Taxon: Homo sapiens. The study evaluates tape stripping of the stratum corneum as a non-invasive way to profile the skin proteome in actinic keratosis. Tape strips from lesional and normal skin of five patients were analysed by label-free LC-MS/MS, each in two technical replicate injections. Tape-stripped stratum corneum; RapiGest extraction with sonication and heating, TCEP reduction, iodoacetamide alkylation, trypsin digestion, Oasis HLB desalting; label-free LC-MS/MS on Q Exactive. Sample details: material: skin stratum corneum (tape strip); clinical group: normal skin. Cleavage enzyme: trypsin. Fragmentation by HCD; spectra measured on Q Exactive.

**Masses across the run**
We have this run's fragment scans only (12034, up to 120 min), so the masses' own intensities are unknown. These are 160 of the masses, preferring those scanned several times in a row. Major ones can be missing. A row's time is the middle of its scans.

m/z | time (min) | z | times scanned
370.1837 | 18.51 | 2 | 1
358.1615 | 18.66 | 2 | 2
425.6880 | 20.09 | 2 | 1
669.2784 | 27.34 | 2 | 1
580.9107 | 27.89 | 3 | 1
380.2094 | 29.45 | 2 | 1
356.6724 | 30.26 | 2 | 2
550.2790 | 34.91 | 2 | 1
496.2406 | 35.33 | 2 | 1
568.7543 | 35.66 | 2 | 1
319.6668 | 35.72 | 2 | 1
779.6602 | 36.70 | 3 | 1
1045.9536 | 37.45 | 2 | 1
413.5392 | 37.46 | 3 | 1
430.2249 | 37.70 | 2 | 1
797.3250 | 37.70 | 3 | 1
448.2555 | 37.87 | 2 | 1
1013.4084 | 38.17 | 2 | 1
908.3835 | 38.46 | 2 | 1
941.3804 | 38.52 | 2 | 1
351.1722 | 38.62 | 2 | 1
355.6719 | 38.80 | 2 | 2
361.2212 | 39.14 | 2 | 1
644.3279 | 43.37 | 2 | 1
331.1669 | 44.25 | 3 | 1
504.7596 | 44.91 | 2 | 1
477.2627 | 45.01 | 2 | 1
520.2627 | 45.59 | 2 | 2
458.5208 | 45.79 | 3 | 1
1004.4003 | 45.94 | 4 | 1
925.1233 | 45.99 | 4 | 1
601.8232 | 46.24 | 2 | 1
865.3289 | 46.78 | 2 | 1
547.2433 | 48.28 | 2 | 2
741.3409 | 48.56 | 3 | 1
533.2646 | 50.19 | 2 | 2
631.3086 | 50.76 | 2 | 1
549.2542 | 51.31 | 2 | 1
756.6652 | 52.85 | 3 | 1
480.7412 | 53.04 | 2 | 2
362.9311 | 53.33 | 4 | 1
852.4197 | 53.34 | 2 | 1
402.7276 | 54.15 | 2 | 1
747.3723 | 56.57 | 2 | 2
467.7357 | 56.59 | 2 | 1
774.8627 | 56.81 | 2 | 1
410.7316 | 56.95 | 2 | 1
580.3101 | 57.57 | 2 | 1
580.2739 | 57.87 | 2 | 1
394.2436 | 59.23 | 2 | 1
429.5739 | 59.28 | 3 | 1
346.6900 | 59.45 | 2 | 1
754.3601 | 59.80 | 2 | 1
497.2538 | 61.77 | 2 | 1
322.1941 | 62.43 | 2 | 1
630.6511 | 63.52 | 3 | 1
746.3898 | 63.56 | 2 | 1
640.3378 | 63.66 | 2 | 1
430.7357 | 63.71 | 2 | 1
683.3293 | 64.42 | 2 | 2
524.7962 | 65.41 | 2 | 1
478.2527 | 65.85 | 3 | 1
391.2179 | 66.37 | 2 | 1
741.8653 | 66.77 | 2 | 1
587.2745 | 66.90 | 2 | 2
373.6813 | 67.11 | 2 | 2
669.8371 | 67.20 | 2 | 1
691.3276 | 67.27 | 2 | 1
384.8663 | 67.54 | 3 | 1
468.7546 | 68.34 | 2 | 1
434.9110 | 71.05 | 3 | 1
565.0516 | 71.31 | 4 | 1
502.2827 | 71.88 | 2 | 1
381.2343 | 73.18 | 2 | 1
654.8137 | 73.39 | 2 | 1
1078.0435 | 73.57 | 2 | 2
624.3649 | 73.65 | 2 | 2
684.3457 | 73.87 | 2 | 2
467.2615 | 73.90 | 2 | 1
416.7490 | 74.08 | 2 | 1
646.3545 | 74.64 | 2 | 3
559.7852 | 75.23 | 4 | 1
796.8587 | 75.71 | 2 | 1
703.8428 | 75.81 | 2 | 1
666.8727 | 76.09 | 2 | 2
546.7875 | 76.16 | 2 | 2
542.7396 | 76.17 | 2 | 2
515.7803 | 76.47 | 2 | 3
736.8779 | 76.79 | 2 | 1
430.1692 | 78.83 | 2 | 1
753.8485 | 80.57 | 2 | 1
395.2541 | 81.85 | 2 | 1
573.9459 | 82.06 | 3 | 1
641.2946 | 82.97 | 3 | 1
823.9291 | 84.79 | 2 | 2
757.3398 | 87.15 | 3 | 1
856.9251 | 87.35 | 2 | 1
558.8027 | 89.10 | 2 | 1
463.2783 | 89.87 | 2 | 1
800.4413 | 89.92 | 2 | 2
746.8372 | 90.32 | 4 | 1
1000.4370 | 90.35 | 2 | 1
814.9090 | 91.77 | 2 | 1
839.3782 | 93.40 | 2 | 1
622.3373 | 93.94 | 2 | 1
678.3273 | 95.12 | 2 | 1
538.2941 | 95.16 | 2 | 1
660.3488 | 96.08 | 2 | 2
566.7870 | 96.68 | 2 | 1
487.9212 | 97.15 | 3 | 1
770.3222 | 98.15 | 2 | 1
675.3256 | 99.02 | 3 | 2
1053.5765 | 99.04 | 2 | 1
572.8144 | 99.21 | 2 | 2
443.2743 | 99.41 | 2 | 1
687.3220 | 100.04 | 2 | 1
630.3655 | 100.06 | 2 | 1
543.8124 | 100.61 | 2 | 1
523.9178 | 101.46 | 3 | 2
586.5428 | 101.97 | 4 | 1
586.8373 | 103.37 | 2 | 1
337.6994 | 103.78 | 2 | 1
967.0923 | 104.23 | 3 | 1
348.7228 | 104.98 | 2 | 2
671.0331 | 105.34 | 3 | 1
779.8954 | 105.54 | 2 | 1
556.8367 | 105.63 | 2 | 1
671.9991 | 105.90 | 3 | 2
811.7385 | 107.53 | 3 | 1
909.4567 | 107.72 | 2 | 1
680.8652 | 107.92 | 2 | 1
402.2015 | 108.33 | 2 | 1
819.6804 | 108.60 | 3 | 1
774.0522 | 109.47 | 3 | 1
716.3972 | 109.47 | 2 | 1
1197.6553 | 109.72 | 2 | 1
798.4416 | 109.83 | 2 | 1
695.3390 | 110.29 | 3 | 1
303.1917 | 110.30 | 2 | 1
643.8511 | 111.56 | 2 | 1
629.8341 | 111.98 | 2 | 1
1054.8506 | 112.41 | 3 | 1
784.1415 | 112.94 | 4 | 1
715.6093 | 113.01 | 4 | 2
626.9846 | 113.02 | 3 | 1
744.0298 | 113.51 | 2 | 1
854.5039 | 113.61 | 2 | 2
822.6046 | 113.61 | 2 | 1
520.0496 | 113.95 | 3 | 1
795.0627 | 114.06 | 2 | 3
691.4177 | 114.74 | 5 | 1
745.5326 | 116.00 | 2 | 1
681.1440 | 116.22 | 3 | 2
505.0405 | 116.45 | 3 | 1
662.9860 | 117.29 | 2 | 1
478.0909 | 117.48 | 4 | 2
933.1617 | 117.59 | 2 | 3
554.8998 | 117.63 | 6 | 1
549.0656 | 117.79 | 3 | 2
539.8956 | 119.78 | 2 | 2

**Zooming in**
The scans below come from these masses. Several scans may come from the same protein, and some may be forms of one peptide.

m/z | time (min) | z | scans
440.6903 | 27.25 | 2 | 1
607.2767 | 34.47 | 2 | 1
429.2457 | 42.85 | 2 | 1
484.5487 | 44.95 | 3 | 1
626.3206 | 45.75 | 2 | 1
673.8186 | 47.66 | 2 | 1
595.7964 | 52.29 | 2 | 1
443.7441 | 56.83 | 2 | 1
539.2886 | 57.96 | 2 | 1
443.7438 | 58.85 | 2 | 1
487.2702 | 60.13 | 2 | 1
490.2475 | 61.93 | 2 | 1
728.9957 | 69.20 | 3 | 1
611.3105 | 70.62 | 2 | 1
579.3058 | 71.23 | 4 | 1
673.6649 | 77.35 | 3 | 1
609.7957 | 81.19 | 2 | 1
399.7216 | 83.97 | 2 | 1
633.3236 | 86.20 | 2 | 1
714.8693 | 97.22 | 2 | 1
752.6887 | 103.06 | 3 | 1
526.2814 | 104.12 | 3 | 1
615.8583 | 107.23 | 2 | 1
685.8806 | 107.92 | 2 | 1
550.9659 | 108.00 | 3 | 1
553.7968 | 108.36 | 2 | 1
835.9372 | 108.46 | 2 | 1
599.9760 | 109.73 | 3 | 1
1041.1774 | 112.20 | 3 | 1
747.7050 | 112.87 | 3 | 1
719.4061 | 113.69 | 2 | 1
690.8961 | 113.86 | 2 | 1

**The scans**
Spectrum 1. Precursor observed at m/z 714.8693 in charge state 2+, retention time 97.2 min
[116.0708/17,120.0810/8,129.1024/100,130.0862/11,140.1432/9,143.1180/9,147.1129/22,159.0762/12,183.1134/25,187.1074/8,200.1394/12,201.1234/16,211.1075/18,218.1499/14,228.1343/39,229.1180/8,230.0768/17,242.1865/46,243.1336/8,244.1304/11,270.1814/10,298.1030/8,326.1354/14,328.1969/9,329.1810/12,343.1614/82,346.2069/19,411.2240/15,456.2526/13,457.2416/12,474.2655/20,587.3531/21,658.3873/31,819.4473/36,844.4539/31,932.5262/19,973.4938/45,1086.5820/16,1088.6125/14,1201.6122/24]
Call: LNDLEE(cam)ALQQAK, 0.75
Source protein: Keratin, type II cytoskeletal 2 epidermal (KRT2, P35908) (or a close relative), if the peptide is right
Peak assignments:
129.1024 y1-H2O
130.0862 y1-NH3
147.1129 y1
200.1394 a2
201.1234 y2-NH3
211.1075 b2-NH3
218.1499 y2
228.1343 b2
229.1180 int. DL
230.0768 int. ND
243.1336 int. LE
326.1354 b3-NH3
328.1969 y3-H2O
329.1810 y3-NH3
343.1614 b3
346.2069 y3
457.2416 y4-NH3
474.2655 y4
587.3531 y5
658.3873 y6
844.4539 y7
973.4938 y8
1086.5820 y9
1201.6122 y10

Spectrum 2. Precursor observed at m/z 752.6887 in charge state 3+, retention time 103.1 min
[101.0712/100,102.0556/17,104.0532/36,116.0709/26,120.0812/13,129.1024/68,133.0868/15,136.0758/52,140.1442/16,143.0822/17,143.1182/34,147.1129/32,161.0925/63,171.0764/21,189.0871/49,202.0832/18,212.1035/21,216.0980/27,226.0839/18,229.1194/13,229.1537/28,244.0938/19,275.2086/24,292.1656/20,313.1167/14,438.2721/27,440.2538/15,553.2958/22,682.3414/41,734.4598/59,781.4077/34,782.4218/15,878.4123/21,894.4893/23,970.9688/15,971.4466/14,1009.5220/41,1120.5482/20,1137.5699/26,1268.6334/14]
Call: TSQNSELNNMQDLVEDYKK, 0.99
Source protein: Keratin, type II cytoskeletal 2 epidermal (KRT2, P35908) (or a close relative)
Peak assignments:
101.0712 imm(Q)
102.0556 imm(E)
104.0532 imm(M)
129.1024 y1-H2O
136.0758 imm(Y)
147.1129 y1
161.0925 a2
171.0764 b2-H2O
189.0871 b2
202.0832 int. NS
216.0980 int. SQ
229.1194 int. DL
244.0938 int. QD
275.2086 y2
292.1656 int. YK
438.2721 y3
553.2958 y4
682.3414 y5
781.4077 y6
894.4893 y7
1009.5220 y8
1120.5482 y9-NH3
1137.5699 y9
1268.6334 y10

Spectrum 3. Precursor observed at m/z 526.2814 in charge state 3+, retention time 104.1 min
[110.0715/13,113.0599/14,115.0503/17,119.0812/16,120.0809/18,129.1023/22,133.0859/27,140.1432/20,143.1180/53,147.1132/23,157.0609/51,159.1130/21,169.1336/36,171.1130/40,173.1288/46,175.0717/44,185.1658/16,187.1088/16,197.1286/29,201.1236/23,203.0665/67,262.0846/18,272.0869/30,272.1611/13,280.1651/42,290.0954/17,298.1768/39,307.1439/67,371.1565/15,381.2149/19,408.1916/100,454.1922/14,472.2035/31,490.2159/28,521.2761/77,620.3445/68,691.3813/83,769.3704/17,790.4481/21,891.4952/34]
Call: SDSVTPVTVAVITC(cam)K, 0.99
Source protein: Interleukin-36 gamma (IL36G, Q9NZH8)
Peak assignments:
129.1023 y1-H2O
143.1180 int. VA-CO
147.1132 y1
159.1130 int. SV-CO
169.1336 int. PV-CO
171.1130 int. VA
173.1288 int. VT-CO
175.0717 a2
187.1088 int. SV
197.1286 int. PV
201.1236 int. VT
203.0665 b2
262.0846 int. TC(cam)
272.0869 b3-H2O
272.1611 int. TVA
280.1651 int. VTP-H2O
290.0954 b3
298.1768 int. VTP
307.1439 y2
371.1565 b4-H2O
408.1916 y3
472.2035 b5-H2O
490.2159 b5
521.2761 y4
620.3445 y5
691.3813 y6
769.3704 b8-H2O
790.4481 y7
891.4952 y8

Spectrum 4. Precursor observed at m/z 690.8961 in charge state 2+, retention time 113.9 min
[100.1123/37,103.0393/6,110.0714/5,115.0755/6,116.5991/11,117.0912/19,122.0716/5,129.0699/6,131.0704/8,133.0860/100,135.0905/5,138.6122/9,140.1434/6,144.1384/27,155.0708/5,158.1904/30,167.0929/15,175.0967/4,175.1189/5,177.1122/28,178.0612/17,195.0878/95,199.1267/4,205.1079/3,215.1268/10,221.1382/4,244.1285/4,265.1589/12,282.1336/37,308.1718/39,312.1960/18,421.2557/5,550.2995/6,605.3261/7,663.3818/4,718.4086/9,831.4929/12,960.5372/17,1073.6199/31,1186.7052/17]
Call: GHILELLTEVTR, 0.99
Source protein: Caspase-14 (CASP14, P31944)
Peak assignments:
110.0714 imm(H)
167.0929 a2
175.1189 y1
195.0878 b2
308.1718 b3
421.2557 b4
550.2995 b5
605.3261 y5
663.3818 b6
718.4086 y6
831.4929 y7
960.5372 y8
1073.6199 y9
1186.7052 y10

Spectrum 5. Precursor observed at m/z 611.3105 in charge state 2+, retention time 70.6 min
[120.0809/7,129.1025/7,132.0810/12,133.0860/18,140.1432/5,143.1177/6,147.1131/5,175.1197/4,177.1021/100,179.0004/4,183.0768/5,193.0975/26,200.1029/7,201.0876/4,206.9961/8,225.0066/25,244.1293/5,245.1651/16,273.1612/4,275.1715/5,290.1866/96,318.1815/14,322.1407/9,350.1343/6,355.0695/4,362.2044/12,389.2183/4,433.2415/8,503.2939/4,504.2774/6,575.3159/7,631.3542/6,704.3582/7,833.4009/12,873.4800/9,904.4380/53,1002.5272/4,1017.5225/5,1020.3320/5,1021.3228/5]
Call: (cam)-FIAEEAAASGAK, 0.85
Source protein: Inositol monophosphatase 2 (IMPA2, O14732)
Peak assignments:
120.0809 imm(F)
129.1025 y1-H2O
147.1131 y1
177.1021 a1
183.0768 int. AE-H2O
201.0876 int. AE
244.1293 y6-NH3 2+
275.1715 y3
290.1866 a2
318.1815 b2
362.2044 y4
389.2183 b3
433.2415 y5
504.2774 y6
575.3159 y7
704.3582 y8
833.4009 y9
904.4380 y10
1017.5225 y11

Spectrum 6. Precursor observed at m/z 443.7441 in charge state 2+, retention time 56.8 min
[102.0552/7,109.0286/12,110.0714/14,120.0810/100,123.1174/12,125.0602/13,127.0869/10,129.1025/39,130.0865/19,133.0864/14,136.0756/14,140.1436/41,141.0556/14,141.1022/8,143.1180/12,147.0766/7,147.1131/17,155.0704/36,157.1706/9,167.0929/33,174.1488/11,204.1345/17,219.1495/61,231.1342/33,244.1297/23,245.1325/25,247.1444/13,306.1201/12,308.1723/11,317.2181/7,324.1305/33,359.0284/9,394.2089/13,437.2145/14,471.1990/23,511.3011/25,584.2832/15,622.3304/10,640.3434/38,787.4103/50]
Call: VFEH(cam)IGK, 0.75
Source protein: Catalase (CAT, P04040), if the peptide is right
Peak assignments:
102.0552 imm(E)
110.0714 imm(H)
120.0810 imm(F)
129.1025 y1-H2O
130.0865 y1-NH3
147.1131 y1
204.1345 y2
219.1495 a2
247.1444 b2
306.1201 int. EH(cam)-H2O
308.1723 int. H(cam)I
317.2181 y3
324.1305 int. EH(cam)
394.2089 y6 2+
437.2145 int. EH(cam)I
471.1990 int. FEH(cam)
511.3011 y4
584.2832 int. FEH(cam)I
622.3304 y5-H2O
640.3434 y5
787.4103 y6

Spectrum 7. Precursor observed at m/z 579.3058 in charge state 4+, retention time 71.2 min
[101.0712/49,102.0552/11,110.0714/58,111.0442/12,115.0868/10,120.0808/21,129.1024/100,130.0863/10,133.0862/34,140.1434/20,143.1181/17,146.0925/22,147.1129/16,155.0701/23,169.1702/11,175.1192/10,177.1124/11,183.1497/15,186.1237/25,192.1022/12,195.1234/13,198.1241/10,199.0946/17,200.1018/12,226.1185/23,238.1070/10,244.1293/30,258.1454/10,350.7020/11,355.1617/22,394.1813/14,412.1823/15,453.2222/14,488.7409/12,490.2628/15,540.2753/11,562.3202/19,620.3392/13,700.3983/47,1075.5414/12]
Call: AQH(cam)VFQHAVPQEGKPITNQK, 0.30 or (cam)-AQHVFQHAVPQEGKPITNQK, 0.05
The doubt is over which residue is modified.
Source protein: Bleomycin hydrolase (BLMH, Q13867), if the peptide is right
Peak assignments (best match):
101.0712 imm(Q)
102.0552 imm(E)
110.0714 imm(H)
120.0808 imm(F)
129.1024 y1-H2O
130.0863 y1-NH3
147.1129 y1
200.1018 b2
258.1454 y2-NH3
350.7020 y6 2+
355.1617 int. PQE
394.1813 b3
412.1823 int. PQEG
453.2222 b7 2+
488.7409 b8 2+
490.2628 y4
540.2753 int. PQEGK
620.3392 y11 2+
700.3983 y6
1075.5414 b9

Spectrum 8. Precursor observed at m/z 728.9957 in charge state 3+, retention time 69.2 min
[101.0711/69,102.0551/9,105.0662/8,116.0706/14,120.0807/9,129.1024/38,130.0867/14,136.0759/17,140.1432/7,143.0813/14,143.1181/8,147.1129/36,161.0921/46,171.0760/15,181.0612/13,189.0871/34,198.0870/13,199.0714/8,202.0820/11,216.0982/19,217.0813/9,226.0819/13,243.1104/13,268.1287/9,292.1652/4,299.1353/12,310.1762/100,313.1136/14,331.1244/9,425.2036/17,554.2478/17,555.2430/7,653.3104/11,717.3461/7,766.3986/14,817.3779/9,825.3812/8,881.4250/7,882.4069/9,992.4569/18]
Call: unknown

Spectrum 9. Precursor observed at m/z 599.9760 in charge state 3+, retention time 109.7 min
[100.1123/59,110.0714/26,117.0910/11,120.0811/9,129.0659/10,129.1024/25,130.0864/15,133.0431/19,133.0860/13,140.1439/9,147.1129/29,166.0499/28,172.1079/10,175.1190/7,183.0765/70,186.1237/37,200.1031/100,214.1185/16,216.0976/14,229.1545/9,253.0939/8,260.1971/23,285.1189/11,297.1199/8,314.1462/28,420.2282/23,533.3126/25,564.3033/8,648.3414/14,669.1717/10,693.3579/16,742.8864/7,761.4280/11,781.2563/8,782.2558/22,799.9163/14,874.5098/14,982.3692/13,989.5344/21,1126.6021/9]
Call: AQNVGTTHDLLDIC(cam)LK, 0.99
Source protein: Bleomycin hydrolase (BLMH, Q13867)
Peak assignments:
110.0714 imm(H)
129.1024 y1-H2O
130.0864 y1-NH3
133.0431 imm(C(cam))
147.1129 y1
172.1079 a2
183.0765 b2-NH3
186.1237 int. NV-CO
200.1031 b2
214.1185 int. NV
253.0939 int. HD
260.1971 y2
297.1199 b3-NH3
314.1462 b3
420.2282 y3
533.3126 y4
648.3414 y5
693.3579 y12 2+
742.8864 y13 2+
761.4280 y6
799.9163 y14 2+
874.5098 y7
989.5344 y8
1126.6021 y9

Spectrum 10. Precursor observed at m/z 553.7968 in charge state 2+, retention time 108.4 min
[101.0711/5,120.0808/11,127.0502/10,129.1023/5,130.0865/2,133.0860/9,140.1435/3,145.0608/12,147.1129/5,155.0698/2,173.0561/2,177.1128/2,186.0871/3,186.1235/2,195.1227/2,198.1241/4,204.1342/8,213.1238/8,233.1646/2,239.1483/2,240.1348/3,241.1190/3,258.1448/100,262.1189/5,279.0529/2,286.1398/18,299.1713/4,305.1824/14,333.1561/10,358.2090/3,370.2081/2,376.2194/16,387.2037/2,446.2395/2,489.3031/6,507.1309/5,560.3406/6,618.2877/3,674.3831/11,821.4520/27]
Call: (cam)-DLFNAIATGK, 0.85
Source protein: Catalase (CAT, P04040)
Peak assignments:
120.0808 imm(F)
129.1023 y1-H2O
130.0865 y1-NH3
145.0608 a1
147.1129 y1
173.0561 b1
186.0871 int. NA
186.1235 y2-H2O
204.1342 y2
258.1448 a2
262.1189 int. FN
286.1398 b2
299.1713 int. NAI
305.1824 y3
333.1561 int. FNA
358.2090 y4-H2O
370.2081 int. NAIA
376.2194 y4
446.2395 int. LFNA
489.3031 y5
560.3406 y6
618.2877 b5
674.3831 y7
821.4520 y8

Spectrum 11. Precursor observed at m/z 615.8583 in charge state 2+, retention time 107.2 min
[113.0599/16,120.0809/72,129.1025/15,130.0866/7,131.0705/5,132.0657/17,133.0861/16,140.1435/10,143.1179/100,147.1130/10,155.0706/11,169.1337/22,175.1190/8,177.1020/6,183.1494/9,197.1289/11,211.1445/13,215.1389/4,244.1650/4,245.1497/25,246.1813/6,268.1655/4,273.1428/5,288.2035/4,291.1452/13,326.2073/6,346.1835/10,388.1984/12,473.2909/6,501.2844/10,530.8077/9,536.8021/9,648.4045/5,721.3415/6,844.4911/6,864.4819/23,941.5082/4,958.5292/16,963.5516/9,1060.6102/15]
Call: (cam)-LPVSEGVFVVK, 0.85
Source protein: Lysosomal alpha-mannosidase (MAN2B1, O00754)
Peak assignments:
120.0809 imm(F)
129.1025 y1-H2O
130.0866 y1-NH3
143.1179 a1
147.1130 y1
169.1337 int. PV-CO
197.1289 int. PV
246.1813 y2
268.1655 b2
530.8077 y10 2+
648.4045 y6
864.4819 y8
963.5516 y9
1060.6102 y10

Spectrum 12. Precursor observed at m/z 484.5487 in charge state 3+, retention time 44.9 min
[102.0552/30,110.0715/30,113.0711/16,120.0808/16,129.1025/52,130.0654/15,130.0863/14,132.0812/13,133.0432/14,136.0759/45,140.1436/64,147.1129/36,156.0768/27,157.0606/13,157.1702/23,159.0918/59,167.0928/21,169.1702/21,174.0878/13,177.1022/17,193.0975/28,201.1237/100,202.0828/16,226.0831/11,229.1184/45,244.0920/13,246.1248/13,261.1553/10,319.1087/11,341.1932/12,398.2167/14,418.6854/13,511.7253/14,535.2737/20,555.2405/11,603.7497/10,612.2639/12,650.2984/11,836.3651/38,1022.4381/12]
Call: VENSWGEDHGH(cam)K, 0.80 or VENSWGEDH(cam)GHK, 0.10
The doubt is over which residue is modified.
Source protein: Bleomycin hydrolase (BLMH, Q13867)
Peak assignments (best match):
102.0552 imm(E)
110.0715 imm(H)
129.1025 y1-H2O
130.0863 y1-NH3
147.1129 y1
159.0918 imm(W)
174.0878 int. NS-CO
201.1237 a2
202.0828 int. NS
226.0831 int. EN-H2O
229.1184 b2
244.0920 int. EN
341.1932 y2
398.2167 y3
418.6854 y7 2+
511.7253 y8 2+
535.2737 y4
555.2405 y9 2+
603.7497 y10-NH3 2+
612.2639 y10 2+
650.2984 y5
836.3651 y7
1022.4381 y8

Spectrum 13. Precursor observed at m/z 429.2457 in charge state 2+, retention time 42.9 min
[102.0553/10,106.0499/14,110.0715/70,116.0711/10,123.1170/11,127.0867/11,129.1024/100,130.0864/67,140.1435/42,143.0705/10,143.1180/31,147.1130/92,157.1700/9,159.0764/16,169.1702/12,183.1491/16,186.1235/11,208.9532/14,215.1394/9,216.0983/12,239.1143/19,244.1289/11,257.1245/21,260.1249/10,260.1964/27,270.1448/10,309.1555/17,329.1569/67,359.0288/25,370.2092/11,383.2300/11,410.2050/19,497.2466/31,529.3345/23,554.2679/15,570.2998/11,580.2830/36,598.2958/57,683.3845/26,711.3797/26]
Call: (cam)-RDPATLK, 0.55
Source protein: Inositol monophosphatase 2 (IMPA2, O14732), if the peptide is right
Peak assignments:
129.1024 y1-H2O
130.0864 y1-NH3
147.1130 y1
215.1394 int. TL
260.1964 y2
270.1448 int. PAT
329.1569 b2
383.2300 int. PATL
497.2466 b4
529.3345 y5
570.2998 a5
580.2830 b5-H2O
598.2958 b5
683.3845 a6
711.3797 b6

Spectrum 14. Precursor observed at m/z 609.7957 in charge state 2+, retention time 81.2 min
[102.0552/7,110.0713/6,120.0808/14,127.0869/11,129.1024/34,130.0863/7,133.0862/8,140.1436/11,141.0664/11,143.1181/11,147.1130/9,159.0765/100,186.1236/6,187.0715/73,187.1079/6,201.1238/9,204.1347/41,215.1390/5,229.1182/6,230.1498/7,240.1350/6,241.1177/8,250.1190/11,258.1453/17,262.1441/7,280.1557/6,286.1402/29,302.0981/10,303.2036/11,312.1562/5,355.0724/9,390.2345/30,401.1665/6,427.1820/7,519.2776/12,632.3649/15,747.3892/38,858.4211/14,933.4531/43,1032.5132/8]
Call: DAVE(cam)DLESVGK, 0.90
Source protein: Dermcidin (DCD, P81605)
Peak assignments:
102.0552 imm(E)
129.1024 y1-H2O
130.0863 y1-NH3
147.1130 y1
159.0765 a2
186.1236 y2-H2O
187.0715 b2
187.1079 y2-NH3
201.1238 int. DL-CO
204.1347 y2
229.1182 int. DL
258.1453 a3
286.1402 b3
302.0981 int. E(cam)D
303.2036 y3
390.2345 y4
401.1665 int. VE(cam)D
519.2776 y5
632.3649 y6
747.3892 y7
933.4531 y8
1032.5132 y9

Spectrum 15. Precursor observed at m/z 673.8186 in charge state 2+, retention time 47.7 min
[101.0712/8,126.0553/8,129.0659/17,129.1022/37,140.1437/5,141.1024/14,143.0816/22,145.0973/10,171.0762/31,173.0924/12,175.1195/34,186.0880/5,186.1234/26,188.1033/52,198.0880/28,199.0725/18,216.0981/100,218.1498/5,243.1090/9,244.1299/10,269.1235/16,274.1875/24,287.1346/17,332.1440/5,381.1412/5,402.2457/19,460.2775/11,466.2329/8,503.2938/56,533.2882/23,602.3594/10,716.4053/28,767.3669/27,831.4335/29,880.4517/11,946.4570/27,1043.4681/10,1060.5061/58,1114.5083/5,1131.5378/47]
Call: NTANDDNVTQVR, 0.99
Source protein: Catalase (CAT, P04040)
Peak assignments:
101.0712 imm(Q)
145.0973 int. TA-CO
173.0924 int. TA
175.1195 y1
186.0880 int. AN
188.1033 a2
198.0880 b2-H2O
199.0725 b2-NH3
216.0981 b2
269.1235 b3-H2O
274.1875 y2
287.1346 b3
402.2457 y3
503.2938 y4
602.3594 y5
716.4053 y6
831.4335 y7
946.4570 y8
1043.4681 y9-NH3
1060.5061 y9
1114.5083 y10-NH3
1131.5378 y10

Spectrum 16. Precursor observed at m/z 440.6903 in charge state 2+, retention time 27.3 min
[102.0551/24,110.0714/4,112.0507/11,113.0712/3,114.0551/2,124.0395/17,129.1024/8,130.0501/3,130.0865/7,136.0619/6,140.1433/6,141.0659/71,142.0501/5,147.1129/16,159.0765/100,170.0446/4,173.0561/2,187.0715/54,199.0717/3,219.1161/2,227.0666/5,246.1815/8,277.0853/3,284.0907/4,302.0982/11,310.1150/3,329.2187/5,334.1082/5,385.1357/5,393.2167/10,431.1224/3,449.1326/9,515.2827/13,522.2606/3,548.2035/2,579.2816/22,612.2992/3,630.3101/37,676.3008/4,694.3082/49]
Call: GEDGEM(ox)VK, 0.99
Source protein: Caspase-14 (CASP14, P31944)
Peak assignments:
102.0551 imm(E)
129.1024 y1-H2O
130.0865 y1-NH3
147.1129 y1
159.0765 a2
173.0561 int. DG
187.0715 b2
246.1815 y2
277.0853 int. EM(ox)
284.0907 b3-H2O
302.0982 b3
329.2187 y3-CH4SO
334.1082 int. GEM(ox)
393.2167 y3
449.1326 int. DGEM(ox)
515.2827 y5-CH4SO
522.2606 y4
579.2816 y5
630.3101 y6-CH4SO
676.3008 y6-H2O
694.3082 y6

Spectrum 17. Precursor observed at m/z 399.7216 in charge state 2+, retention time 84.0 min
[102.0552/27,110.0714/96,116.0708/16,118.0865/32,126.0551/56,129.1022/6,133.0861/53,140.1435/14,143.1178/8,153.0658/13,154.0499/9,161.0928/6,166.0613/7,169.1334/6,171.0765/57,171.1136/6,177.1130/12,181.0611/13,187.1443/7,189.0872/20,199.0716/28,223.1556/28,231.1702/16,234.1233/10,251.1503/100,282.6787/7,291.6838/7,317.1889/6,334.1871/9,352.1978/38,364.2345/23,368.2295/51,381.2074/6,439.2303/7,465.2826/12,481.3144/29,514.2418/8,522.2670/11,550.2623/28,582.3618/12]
Call: ESTLHLV, 0.99
Source protein: Ubiquitin-ribosomal protein eL40 fusion protein (UBA52, P62987) (or a close relative)
Peak assignments:
102.0552 a1
110.0714 imm(H)
118.0865 y1
189.0872 a2
199.0716 b2-H2O
231.1702 y2
282.6787 y5-H2O 2+
291.6838 y5 2+
334.1871 int. TLH-H2O
352.1978 int. TLH
364.2345 int. LHL
368.2295 y3
439.2303 int. STLH
465.2826 int. TLHL
481.3144 y4
550.2623 b5-H2O
582.3618 y5

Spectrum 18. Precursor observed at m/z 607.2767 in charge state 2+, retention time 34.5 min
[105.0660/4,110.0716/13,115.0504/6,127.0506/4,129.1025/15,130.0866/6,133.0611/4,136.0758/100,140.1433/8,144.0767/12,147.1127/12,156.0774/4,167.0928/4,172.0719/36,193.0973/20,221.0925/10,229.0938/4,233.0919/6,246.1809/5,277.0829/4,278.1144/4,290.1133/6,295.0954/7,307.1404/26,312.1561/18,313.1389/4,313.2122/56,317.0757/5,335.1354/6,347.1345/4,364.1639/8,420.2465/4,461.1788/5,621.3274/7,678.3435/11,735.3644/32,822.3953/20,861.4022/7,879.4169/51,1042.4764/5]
Call: GGGYGSGGGGSSSVK, 0.99
Source protein: Keratin, type II cytoskeletal 2 epidermal (KRT2, P35908) (or a close relative)
Peak assignments:
115.0504 b2
129.1025 y1-H2O
130.0866 y1-NH3
136.0758 imm(Y)
144.0767 a3
147.1127 y1
172.0719 b3
193.0973 int. GY-CO
221.0925 int. GY
229.0938 int. GGGG
246.1809 y2
278.1144 int. GGY
307.1404 a4
335.1354 b4
420.2465 y4
461.1788 b6-H2O
621.3274 y7
678.3435 y8
735.3644 y9
822.3953 y10
861.4022 y11-H2O
879.4169 y11
1042.4764 y12

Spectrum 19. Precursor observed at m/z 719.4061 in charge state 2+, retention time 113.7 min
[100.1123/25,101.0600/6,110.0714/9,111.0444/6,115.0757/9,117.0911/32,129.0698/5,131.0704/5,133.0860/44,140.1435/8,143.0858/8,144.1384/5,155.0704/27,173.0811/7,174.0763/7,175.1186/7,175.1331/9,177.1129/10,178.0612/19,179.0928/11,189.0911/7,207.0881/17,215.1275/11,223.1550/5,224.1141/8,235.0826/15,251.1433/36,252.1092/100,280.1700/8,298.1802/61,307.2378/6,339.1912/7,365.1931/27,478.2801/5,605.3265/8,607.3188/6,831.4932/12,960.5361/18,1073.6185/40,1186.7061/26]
Compared with scan 4, this peptide measures about 57.02 Da heavier. Shared peaks include that scan's y1, y5, y7, y8, y9 and y10. Shifted by that mass: scan 4's b2 to 252.1092, b3 to 365.1931, b4 to 478.2801, b5 to 607.3188.
Call: GH(cam)ILELLTEVTR, 0.50 or (cam)-GHILELLTEVTR, 0.20
The doubt is over which residue is modified.
Source protein: Caspase-14 (CASP14, P31944), if the peptide is right
Peak assignments (best match):
110.0714 imm(H)
175.1186 y1
224.1141 a2
252.1092 b2
365.1931 b3
478.2801 b4
605.3265 y5
607.3188 b5
831.4932 y7
960.5361 y8
1073.6185 y9
1186.7061 y10

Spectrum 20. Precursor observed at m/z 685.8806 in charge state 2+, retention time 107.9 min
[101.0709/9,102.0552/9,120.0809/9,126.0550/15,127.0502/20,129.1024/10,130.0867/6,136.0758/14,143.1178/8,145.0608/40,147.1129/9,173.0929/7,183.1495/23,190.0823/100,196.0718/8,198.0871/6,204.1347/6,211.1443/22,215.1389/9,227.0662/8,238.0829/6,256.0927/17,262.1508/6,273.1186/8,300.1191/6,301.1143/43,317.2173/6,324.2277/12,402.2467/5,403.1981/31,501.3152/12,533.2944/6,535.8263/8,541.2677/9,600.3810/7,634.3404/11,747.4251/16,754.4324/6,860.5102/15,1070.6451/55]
Call: (cam)-DQPIILTSELGK, 0.65 or D(cam)QPIILTSELGK, 0.05
The doubt is over which residue is modified.
Source protein: Interleukin-36 gamma (IL36G, Q9NZH8), if the peptide is right
Peak assignments (best match):
101.0709 imm(Q)
102.0552 imm(E)
129.1024 y1-H2O
130.0867 y1-NH3
145.0608 a1
147.1129 y1
204.1347 y2
273.1186 a2
301.1143 b2
317.2173 y3
324.2277 int. PII
533.2944 y5
535.8263 y10 2+
634.3404 y6
747.4251 y7
860.5102 y8
1070.6451 y10

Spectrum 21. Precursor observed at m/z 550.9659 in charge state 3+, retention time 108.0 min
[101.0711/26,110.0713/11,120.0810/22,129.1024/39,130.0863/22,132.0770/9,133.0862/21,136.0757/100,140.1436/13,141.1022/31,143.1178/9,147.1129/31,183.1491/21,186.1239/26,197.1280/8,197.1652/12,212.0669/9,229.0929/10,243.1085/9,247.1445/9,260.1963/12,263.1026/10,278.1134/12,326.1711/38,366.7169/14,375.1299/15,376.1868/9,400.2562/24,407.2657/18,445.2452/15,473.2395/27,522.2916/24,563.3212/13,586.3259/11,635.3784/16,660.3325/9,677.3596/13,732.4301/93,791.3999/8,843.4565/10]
Call: (cam)-KTLYNNQPIDFLK, 0.85
Source protein: Bleomycin hydrolase (BLMH, Q13867)
Peak assignments:
101.0711 imm(Q)
120.0810 imm(F)
129.1024 y1-H2O
130.0863 y1-NH3
136.0757 imm(Y)
147.1129 y1
186.1239 b1
229.0929 int. NN
243.1085 int. NQ
260.1963 y2
263.1026 int. DF
278.1134 int. YN
326.1711 int. PID
366.7169 y6 2+
376.1868 int. IDF
400.2562 b3
407.2657 y3
473.2395 int. PIDF
522.2916 y4
563.3212 b4
586.3259 int. PIDFL
635.3784 y5
660.3325 b5-NH3
677.3596 b5
732.4301 y6
791.3999 b6
843.4565 y7-NH3

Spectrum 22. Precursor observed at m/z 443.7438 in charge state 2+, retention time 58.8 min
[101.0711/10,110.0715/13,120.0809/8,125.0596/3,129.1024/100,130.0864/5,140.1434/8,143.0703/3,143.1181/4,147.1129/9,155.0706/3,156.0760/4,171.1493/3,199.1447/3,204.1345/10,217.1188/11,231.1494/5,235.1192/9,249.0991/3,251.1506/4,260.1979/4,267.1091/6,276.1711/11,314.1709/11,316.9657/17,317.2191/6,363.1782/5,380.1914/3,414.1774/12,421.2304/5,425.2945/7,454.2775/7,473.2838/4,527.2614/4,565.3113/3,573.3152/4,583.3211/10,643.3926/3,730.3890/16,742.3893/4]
Call: (cam)-VFEHIGK, 0.85
Source protein: Catalase (CAT, P04040)
Peak assignments:
110.0715 imm(H)
120.0809 imm(F)
129.1024 a1
130.0864 y1-NH3
147.1129 y1
204.1345 y2
249.0991 int. EH-H2O
251.1506 int. HI
267.1091 int. EH
276.1711 a2
317.2191 y3
380.1914 int. EHI
414.1774 int. FEH
454.2775 y4
527.2614 int. FEHI
565.3113 y5-H2O
583.3211 y5
730.3890 y6

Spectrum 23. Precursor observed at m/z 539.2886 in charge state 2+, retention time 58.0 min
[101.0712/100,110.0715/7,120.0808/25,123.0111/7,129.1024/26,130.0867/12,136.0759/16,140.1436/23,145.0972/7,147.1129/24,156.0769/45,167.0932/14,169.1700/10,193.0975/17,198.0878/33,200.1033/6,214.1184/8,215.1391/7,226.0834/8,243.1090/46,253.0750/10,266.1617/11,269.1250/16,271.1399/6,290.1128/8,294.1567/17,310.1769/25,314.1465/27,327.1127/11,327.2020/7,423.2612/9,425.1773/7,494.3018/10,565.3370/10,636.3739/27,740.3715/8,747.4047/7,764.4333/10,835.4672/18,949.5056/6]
Call: (cam)-ANAQAAALYK, 0.75
Source protein: Macrophage-capping protein (CAPG, P40121), if the peptide is right
Peak assignments:
101.0712 a1
129.1024 y1-H2O
130.0867 y1-NH3
136.0759 imm(Y)
147.1129 y1
200.1033 int. AQ
214.1184 int. AAA
226.0834 b2-NH3
243.1090 b2
271.1399 int. AQA
310.1769 y2
314.1465 b3
327.2020 int. AAAL
423.2612 y3
425.1773 b4-NH3
494.3018 y4
565.3370 y5
636.3739 y6
747.4047 y7-NH3
764.4333 y7
835.4672 y8
949.5056 y9

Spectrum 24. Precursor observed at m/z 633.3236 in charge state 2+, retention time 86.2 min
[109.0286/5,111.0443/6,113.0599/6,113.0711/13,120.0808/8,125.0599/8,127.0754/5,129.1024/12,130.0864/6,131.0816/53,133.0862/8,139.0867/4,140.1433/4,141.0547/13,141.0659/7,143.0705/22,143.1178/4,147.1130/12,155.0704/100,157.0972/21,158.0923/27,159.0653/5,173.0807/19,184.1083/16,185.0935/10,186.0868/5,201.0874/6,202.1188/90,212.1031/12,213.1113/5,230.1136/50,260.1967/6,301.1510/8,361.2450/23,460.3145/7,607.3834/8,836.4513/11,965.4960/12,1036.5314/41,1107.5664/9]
Call: (cam)-TAAENDFVTLK, 0.80
Source protein: Keratin, type II cytoskeletal 2 epidermal (KRT2, P35908) (or a close relative), if the peptide is right
Peak assignments:
120.0808 imm(F)
129.1024 y1-H2O
130.0864 y1-NH3
131.0816 a1
147.1130 y1
201.0874 int. AE
202.1188 a2
212.1031 b2-H2O
230.1136 b2
260.1967 y2
301.1510 b3
361.2450 y3
460.3145 y4
607.3834 y5
836.4513 y7
965.4960 y8
1036.5314 y9
1107.5664 y10

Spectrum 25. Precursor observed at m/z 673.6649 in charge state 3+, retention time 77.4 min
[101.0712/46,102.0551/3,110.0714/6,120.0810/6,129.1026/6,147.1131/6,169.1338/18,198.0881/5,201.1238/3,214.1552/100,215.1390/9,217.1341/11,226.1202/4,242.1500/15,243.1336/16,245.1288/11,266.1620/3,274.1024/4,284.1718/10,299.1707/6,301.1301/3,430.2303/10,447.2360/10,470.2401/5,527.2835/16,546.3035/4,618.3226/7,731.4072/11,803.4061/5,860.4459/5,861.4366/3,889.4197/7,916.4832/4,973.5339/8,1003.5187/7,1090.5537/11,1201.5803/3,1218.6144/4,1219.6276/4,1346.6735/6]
Call: (cam)-AIGSASEGAQSSLQEVYHK, 0.70
Source protein: Proteasome subunit alpha type-5 (PSMA5, P28066), if the peptide is right
Peak assignments:
101.0712 a1
102.0551 imm(E)
110.0714 imm(H)
129.1026 y1-H2O
147.1131 y1
201.1238 int. SL
214.1552 a2
242.1500 b2
266.1620 y2-H2O
274.1024 int. SEG
284.1718 y2
299.1707 b3
301.1301 int. YH
447.2360 y3
546.3035 y4
803.4061 y6
889.4197 y17 2+
916.4832 y7
1003.5187 y8
1090.5537 y9
1201.5803 y10-NH3
1218.6144 y10
1219.6276 y10 M+1
1346.6735 y12

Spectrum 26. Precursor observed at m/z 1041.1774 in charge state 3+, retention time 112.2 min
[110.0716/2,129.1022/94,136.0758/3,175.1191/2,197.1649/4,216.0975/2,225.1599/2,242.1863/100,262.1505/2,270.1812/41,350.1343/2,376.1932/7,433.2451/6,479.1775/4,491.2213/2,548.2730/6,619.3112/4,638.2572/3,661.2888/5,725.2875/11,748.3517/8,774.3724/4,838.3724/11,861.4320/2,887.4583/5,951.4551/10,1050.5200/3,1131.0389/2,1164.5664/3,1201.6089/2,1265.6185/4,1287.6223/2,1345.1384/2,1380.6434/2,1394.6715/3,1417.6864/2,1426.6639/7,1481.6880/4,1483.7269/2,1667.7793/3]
Call: (cam)-VLYDAEISQIHQSVTDTNVILSM(ox)DNSR, 0.75
Source protein: Keratin, type II cytoskeletal 2 epidermal (KRT2, P35908) (or a close relative), if the peptide is right
Peak assignments:
110.0716 imm(H)
129.1022 a1
136.0758 imm(Y)
175.1191 y1
216.0975 int. SQ
242.1863 a2
262.1505 y2
270.1812 b2
350.1343 int. YDA
376.1932 y3
433.2451 b3
479.1775 int. YDAE
491.2213 y4
548.2730 b4
619.3112 b5
638.2572 y5
661.2888 y6-CH4SO
725.2875 y6
748.3517 b6
774.3724 y7-CH4SO
838.3724 y7
861.4320 b7
887.4583 y8-CH4SO
951.4551 y8
1050.5200 y9
1131.0389 y20 2+
1164.5664 y10
1201.6089 y11-CH4SO
1265.6185 y11
1287.6223 y23 2+
1345.1384 y24 2+
1380.6434 y12
1394.6715 y25-CH4SO 2+
1417.6864 y13-CH4SO
1426.6639 y25 2+
1481.6880 y13
1667.7793 y15

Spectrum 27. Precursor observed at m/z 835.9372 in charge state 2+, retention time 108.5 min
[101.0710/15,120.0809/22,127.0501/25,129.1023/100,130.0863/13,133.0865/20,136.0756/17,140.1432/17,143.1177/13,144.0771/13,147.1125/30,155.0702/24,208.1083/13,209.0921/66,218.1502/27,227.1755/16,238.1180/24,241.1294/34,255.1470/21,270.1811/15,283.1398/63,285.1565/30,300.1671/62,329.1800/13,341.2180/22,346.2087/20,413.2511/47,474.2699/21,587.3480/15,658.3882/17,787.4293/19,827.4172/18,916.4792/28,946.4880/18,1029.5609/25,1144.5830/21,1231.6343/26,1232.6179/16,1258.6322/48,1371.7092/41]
Call: (cam)-NKLNDLEEALQQAK, 0.75
Source protein: Keratin, type II cytoskeletal 2 epidermal (KRT2, P35908) (or a close relative), if the peptide is right
Peak assignments:
101.0710 imm(Q)
129.1023 y1-H2O
130.0863 y1-NH3
144.0771 a1
147.1125 y1
218.1502 y2
283.1398 b2-NH3
300.1671 b2
329.1800 y3-NH3
346.2087 y3
413.2511 b3
474.2699 y4
587.3480 y5
658.3882 y6
787.4293 y7
827.4172 p-NH3 2+
916.4792 y8
1029.5609 y9
1144.5830 y10
1258.6322 y11
1371.7092 y12

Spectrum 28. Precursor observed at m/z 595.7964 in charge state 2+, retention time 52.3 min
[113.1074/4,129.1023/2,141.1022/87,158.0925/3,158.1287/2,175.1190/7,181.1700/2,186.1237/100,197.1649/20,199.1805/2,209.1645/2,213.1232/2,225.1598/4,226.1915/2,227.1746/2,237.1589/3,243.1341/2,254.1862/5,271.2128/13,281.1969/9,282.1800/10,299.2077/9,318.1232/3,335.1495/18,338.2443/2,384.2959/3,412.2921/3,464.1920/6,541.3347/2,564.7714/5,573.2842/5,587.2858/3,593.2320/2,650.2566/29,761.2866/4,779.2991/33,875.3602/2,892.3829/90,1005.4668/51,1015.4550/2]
Call: (cam)-KLLEGEEC(cam)R, 0.85 or K(cam)LLEGEEC(cam)R, 0.05
The doubt is over which residue is modified.
Source protein: Keratin, type II cytoskeletal 2 epidermal (KRT2, P35908) (or a close relative)
Peak assignments (best match):
158.0925 y1-NH3
158.1287 a1
175.1190 y1
186.1237 b1
199.1805 int. LL-CO
227.1746 int. LL
243.1341 int. LE
271.2128 a2
281.1969 b2-H2O
282.1800 b2-NH3
299.2077 b2
318.1232 y2-NH3
335.1495 y2
384.2959 a3
412.2921 b3
464.1920 y3
541.3347 b4
587.2858 p-NH3 2+
593.2320 y4
650.2566 y5
761.2866 y6-H2O
779.2991 y6
875.3602 y7-NH3
892.3829 y7
1005.4668 y8

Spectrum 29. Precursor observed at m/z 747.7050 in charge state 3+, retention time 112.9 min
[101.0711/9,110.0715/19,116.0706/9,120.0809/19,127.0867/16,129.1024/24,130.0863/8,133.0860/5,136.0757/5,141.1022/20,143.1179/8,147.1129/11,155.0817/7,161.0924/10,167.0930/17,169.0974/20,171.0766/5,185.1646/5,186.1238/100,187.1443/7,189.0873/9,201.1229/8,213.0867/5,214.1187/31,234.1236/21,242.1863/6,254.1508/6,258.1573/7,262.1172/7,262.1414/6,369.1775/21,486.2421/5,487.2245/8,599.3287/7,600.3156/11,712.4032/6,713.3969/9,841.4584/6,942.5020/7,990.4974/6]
Call: NFTEVH(cam)PDYGSHIQALLDK, 0.15 or NFTEVHPDYGSH(cam)IQALLDK, 0.15
The doubt is over which residue is modified.
Source protein: Catalase (CAT, P04040), if the peptide is right
Peak assignments (best match):
101.0711 imm(Q)
110.0715 imm(H)
120.0809 imm(F)
129.1024 y1-H2O
130.0863 y1-NH3
136.0757 imm(Y)
147.1129 y1
234.1236 a2
262.1172 b2
262.1414 y2
990.4974 b17 2+

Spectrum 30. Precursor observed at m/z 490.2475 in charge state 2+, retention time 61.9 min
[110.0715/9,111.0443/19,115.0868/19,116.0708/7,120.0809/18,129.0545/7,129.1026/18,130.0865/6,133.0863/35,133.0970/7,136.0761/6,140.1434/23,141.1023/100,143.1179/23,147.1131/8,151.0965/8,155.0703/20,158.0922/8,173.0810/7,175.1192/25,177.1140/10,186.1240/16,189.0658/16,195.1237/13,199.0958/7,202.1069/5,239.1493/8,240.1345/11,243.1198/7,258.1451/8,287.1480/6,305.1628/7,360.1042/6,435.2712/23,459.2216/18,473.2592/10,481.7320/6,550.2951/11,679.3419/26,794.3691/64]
Call: (cam)-KDEDLFR, 0.85 or K(cam)DEDLFR, 0.05
The doubt is over which residue is modified.
Source protein: Barrier-to-autointegration factor (BANF1, O75531)
Peak assignments (best match):
120.0809 imm(F)
158.0922 y1-NH3
175.1192 y1
186.1240 b1
305.1628 y2-NH3
360.1042 int. DED
435.2712 y3
481.7320 p-NH3 2+
550.2951 y4
679.3419 y5
794.3691 y6

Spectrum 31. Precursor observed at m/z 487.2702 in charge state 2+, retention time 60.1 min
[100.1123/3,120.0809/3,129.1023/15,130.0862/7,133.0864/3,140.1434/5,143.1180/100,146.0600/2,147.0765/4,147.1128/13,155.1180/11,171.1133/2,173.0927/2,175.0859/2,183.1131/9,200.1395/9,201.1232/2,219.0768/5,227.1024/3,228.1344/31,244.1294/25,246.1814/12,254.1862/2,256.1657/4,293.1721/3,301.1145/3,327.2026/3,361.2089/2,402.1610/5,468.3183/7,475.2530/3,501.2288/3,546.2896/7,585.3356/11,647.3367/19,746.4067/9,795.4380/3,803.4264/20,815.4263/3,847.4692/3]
Call: (cam)-LGVTANDVK, 0.85
Source protein: Malate dehydrogenase, cytoplasmic (MDH1, P40925)
Peak assignments:
129.1023 y1-H2O
130.0862 y1-NH3
143.1180 a1
147.1128 y1
171.1133 b1
173.0927 int. TA
183.1131 int. VT-H2O
200.1395 a2
201.1232 int. VT
228.1344 b2
246.1814 y2
301.1145 int. AND
327.2026 b3
361.2089 y3
402.1610 int. TAND
475.2530 y4
546.2896 y5
647.3367 y6
746.4067 y7
803.4264 y8

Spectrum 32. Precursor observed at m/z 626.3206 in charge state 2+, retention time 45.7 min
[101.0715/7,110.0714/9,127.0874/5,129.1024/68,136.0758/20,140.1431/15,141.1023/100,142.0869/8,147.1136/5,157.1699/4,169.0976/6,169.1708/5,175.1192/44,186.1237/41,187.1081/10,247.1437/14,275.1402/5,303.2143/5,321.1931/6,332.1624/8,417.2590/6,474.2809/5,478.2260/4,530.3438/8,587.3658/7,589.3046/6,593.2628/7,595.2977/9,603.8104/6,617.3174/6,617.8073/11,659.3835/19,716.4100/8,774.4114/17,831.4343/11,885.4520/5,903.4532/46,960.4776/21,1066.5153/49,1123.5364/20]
Call: (cam)-KYEDEINKR, 0.80 or K(cam)YEDEINKR, 0.05
The doubt is over which residue is modified.
Source protein: Keratin, type II cytoskeletal 2 epidermal (KRT2, P35908) (or a close relative)
Peak assignments (best match):
136.0758 imm(Y)
175.1192 y1
186.1237 b1
303.2143 y2
321.1931 a2
332.1624 b2-NH3
417.2590 y3
478.2260 b3
530.3438 y4
593.2628 b4
617.3174 p-H2O 2+
617.8073 p-NH3 2+
659.3835 y5
774.4114 y6
885.4520 y7-H2O
903.4532 y7
1066.5153 y8

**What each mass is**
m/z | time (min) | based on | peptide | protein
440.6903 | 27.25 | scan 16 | GEDGEM(ox)VK | CASP14
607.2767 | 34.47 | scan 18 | GGGYGSGGGGSSSVK | KRT2 (or a close relative)
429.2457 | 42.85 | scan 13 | (cam)-RDPATLK (uncertain) | IMPA2, if the peptide is right
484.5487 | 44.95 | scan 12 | VENSWGEDHGH(cam)K (site uncertain) | BLMH
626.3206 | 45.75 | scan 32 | (cam)-KYEDEINKR (site uncertain) | KRT2 (or a close relative)
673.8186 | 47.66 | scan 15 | NTANDDNVTQVR | CAT
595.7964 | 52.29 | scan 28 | (cam)-KLLEGEEC(cam)R (site uncertain) | KRT2 (or a close relative)
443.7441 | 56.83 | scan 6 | VFEH(cam)IGK (uncertain) | CAT, if the peptide is right
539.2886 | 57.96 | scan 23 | (cam)-ANAQAAALYK (uncertain) | CAPG, if the peptide is right
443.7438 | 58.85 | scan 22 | (cam)-VFEHIGK | CAT
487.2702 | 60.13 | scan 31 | (cam)-LGVTANDVK | MDH1
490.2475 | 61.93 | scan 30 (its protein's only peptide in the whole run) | (cam)-KDEDLFR (site uncertain) | BANF1 (rests on one peptide)
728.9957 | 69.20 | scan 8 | unknown | -
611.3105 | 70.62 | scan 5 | (cam)-FIAEEAAASGAK | IMPA2
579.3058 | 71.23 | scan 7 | AQH(cam)VFQHAVPQEGKPITNQK (only a guess) | BLMH, if the peptide is right
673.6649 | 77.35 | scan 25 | (cam)-AIGSASEGAQSSLQEVYHK (uncertain) | PSMA5, if the peptide is right
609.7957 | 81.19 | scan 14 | DAVE(cam)DLESVGK | DCD
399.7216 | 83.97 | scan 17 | ESTLHLV | UBA52 (or a close relative)
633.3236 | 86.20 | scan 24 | (cam)-TAAENDFVTLK (uncertain) | KRT2 (or a close relative), if the peptide is right
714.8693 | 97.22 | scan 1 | LNDLEE(cam)ALQQAK (uncertain) | KRT2 (or a close relative), if the peptide is right
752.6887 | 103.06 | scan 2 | TSQNSELNNMQDLVEDYKK | KRT2 (or a close relative)
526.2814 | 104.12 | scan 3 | SDSVTPVTVAVITC(cam)K | IL36G
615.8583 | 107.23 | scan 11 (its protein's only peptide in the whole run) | (cam)-LPVSEGVFVVK | MAN2B1 (rests on one peptide)
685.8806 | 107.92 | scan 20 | (cam)-DQPIILTSELGK (uncertain) | IL36G, if the peptide is right
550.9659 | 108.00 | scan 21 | (cam)-KTLYNNQPIDFLK | BLMH
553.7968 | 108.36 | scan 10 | (cam)-DLFNAIATGK | CAT
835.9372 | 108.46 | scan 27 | (cam)-NKLNDLEEALQQAK (uncertain) | KRT2 (or a close relative), if the peptide is right
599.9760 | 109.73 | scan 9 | AQNVGTTHDLLDIC(cam)LK | BLMH
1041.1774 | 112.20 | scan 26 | (cam)-VLYDAEISQIHQSVTDTNVILSM(ox)DNSR (uncertain) | KRT2 (or a close relative), if the peptide is right
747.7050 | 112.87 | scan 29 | NFTEVH(cam)PDYGSHIQALLDK (only a guess) | CAT, if the peptide is right
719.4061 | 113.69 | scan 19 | GH(cam)ILELLTEVTR (uncertain) | CASP14, if the peptide is right
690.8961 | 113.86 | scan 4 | GHILELLTEVTR | CASP14

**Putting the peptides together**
- Scans 2, 18, 28 and 32: 4 peptides of Keratin, type II cytoskeletal 2 epidermal (KRT2, P35908). These scans cover residues 248-275, 482-490 and 609-623 of its 639 residues. 2 of the peptides could also come from a close relative. Scans 1, 24, 26 and 27 may belong here too.
- Scans 4 and 16: 2 peptides of Caspase-14 (CASP14, P31944). These scans cover residues 97-104 and 200-211 of its 242 residues. Scan 19 may belong here too.
- Scans 9, 12 and 21: 3 peptides of Bleomycin hydrolase (BLMH, Q13867). These scans cover residues 27-42, 297-309 and 394-405 of its 455 residues. Scan 7 may belong here too.
- Scans 10, 15 and 22: 3 peptides of Catalase (CAT, P04040). These scans cover residues 99-105, 264-273 and 433-444 of its 527 residues. Scans 6 and 29 may belong here too.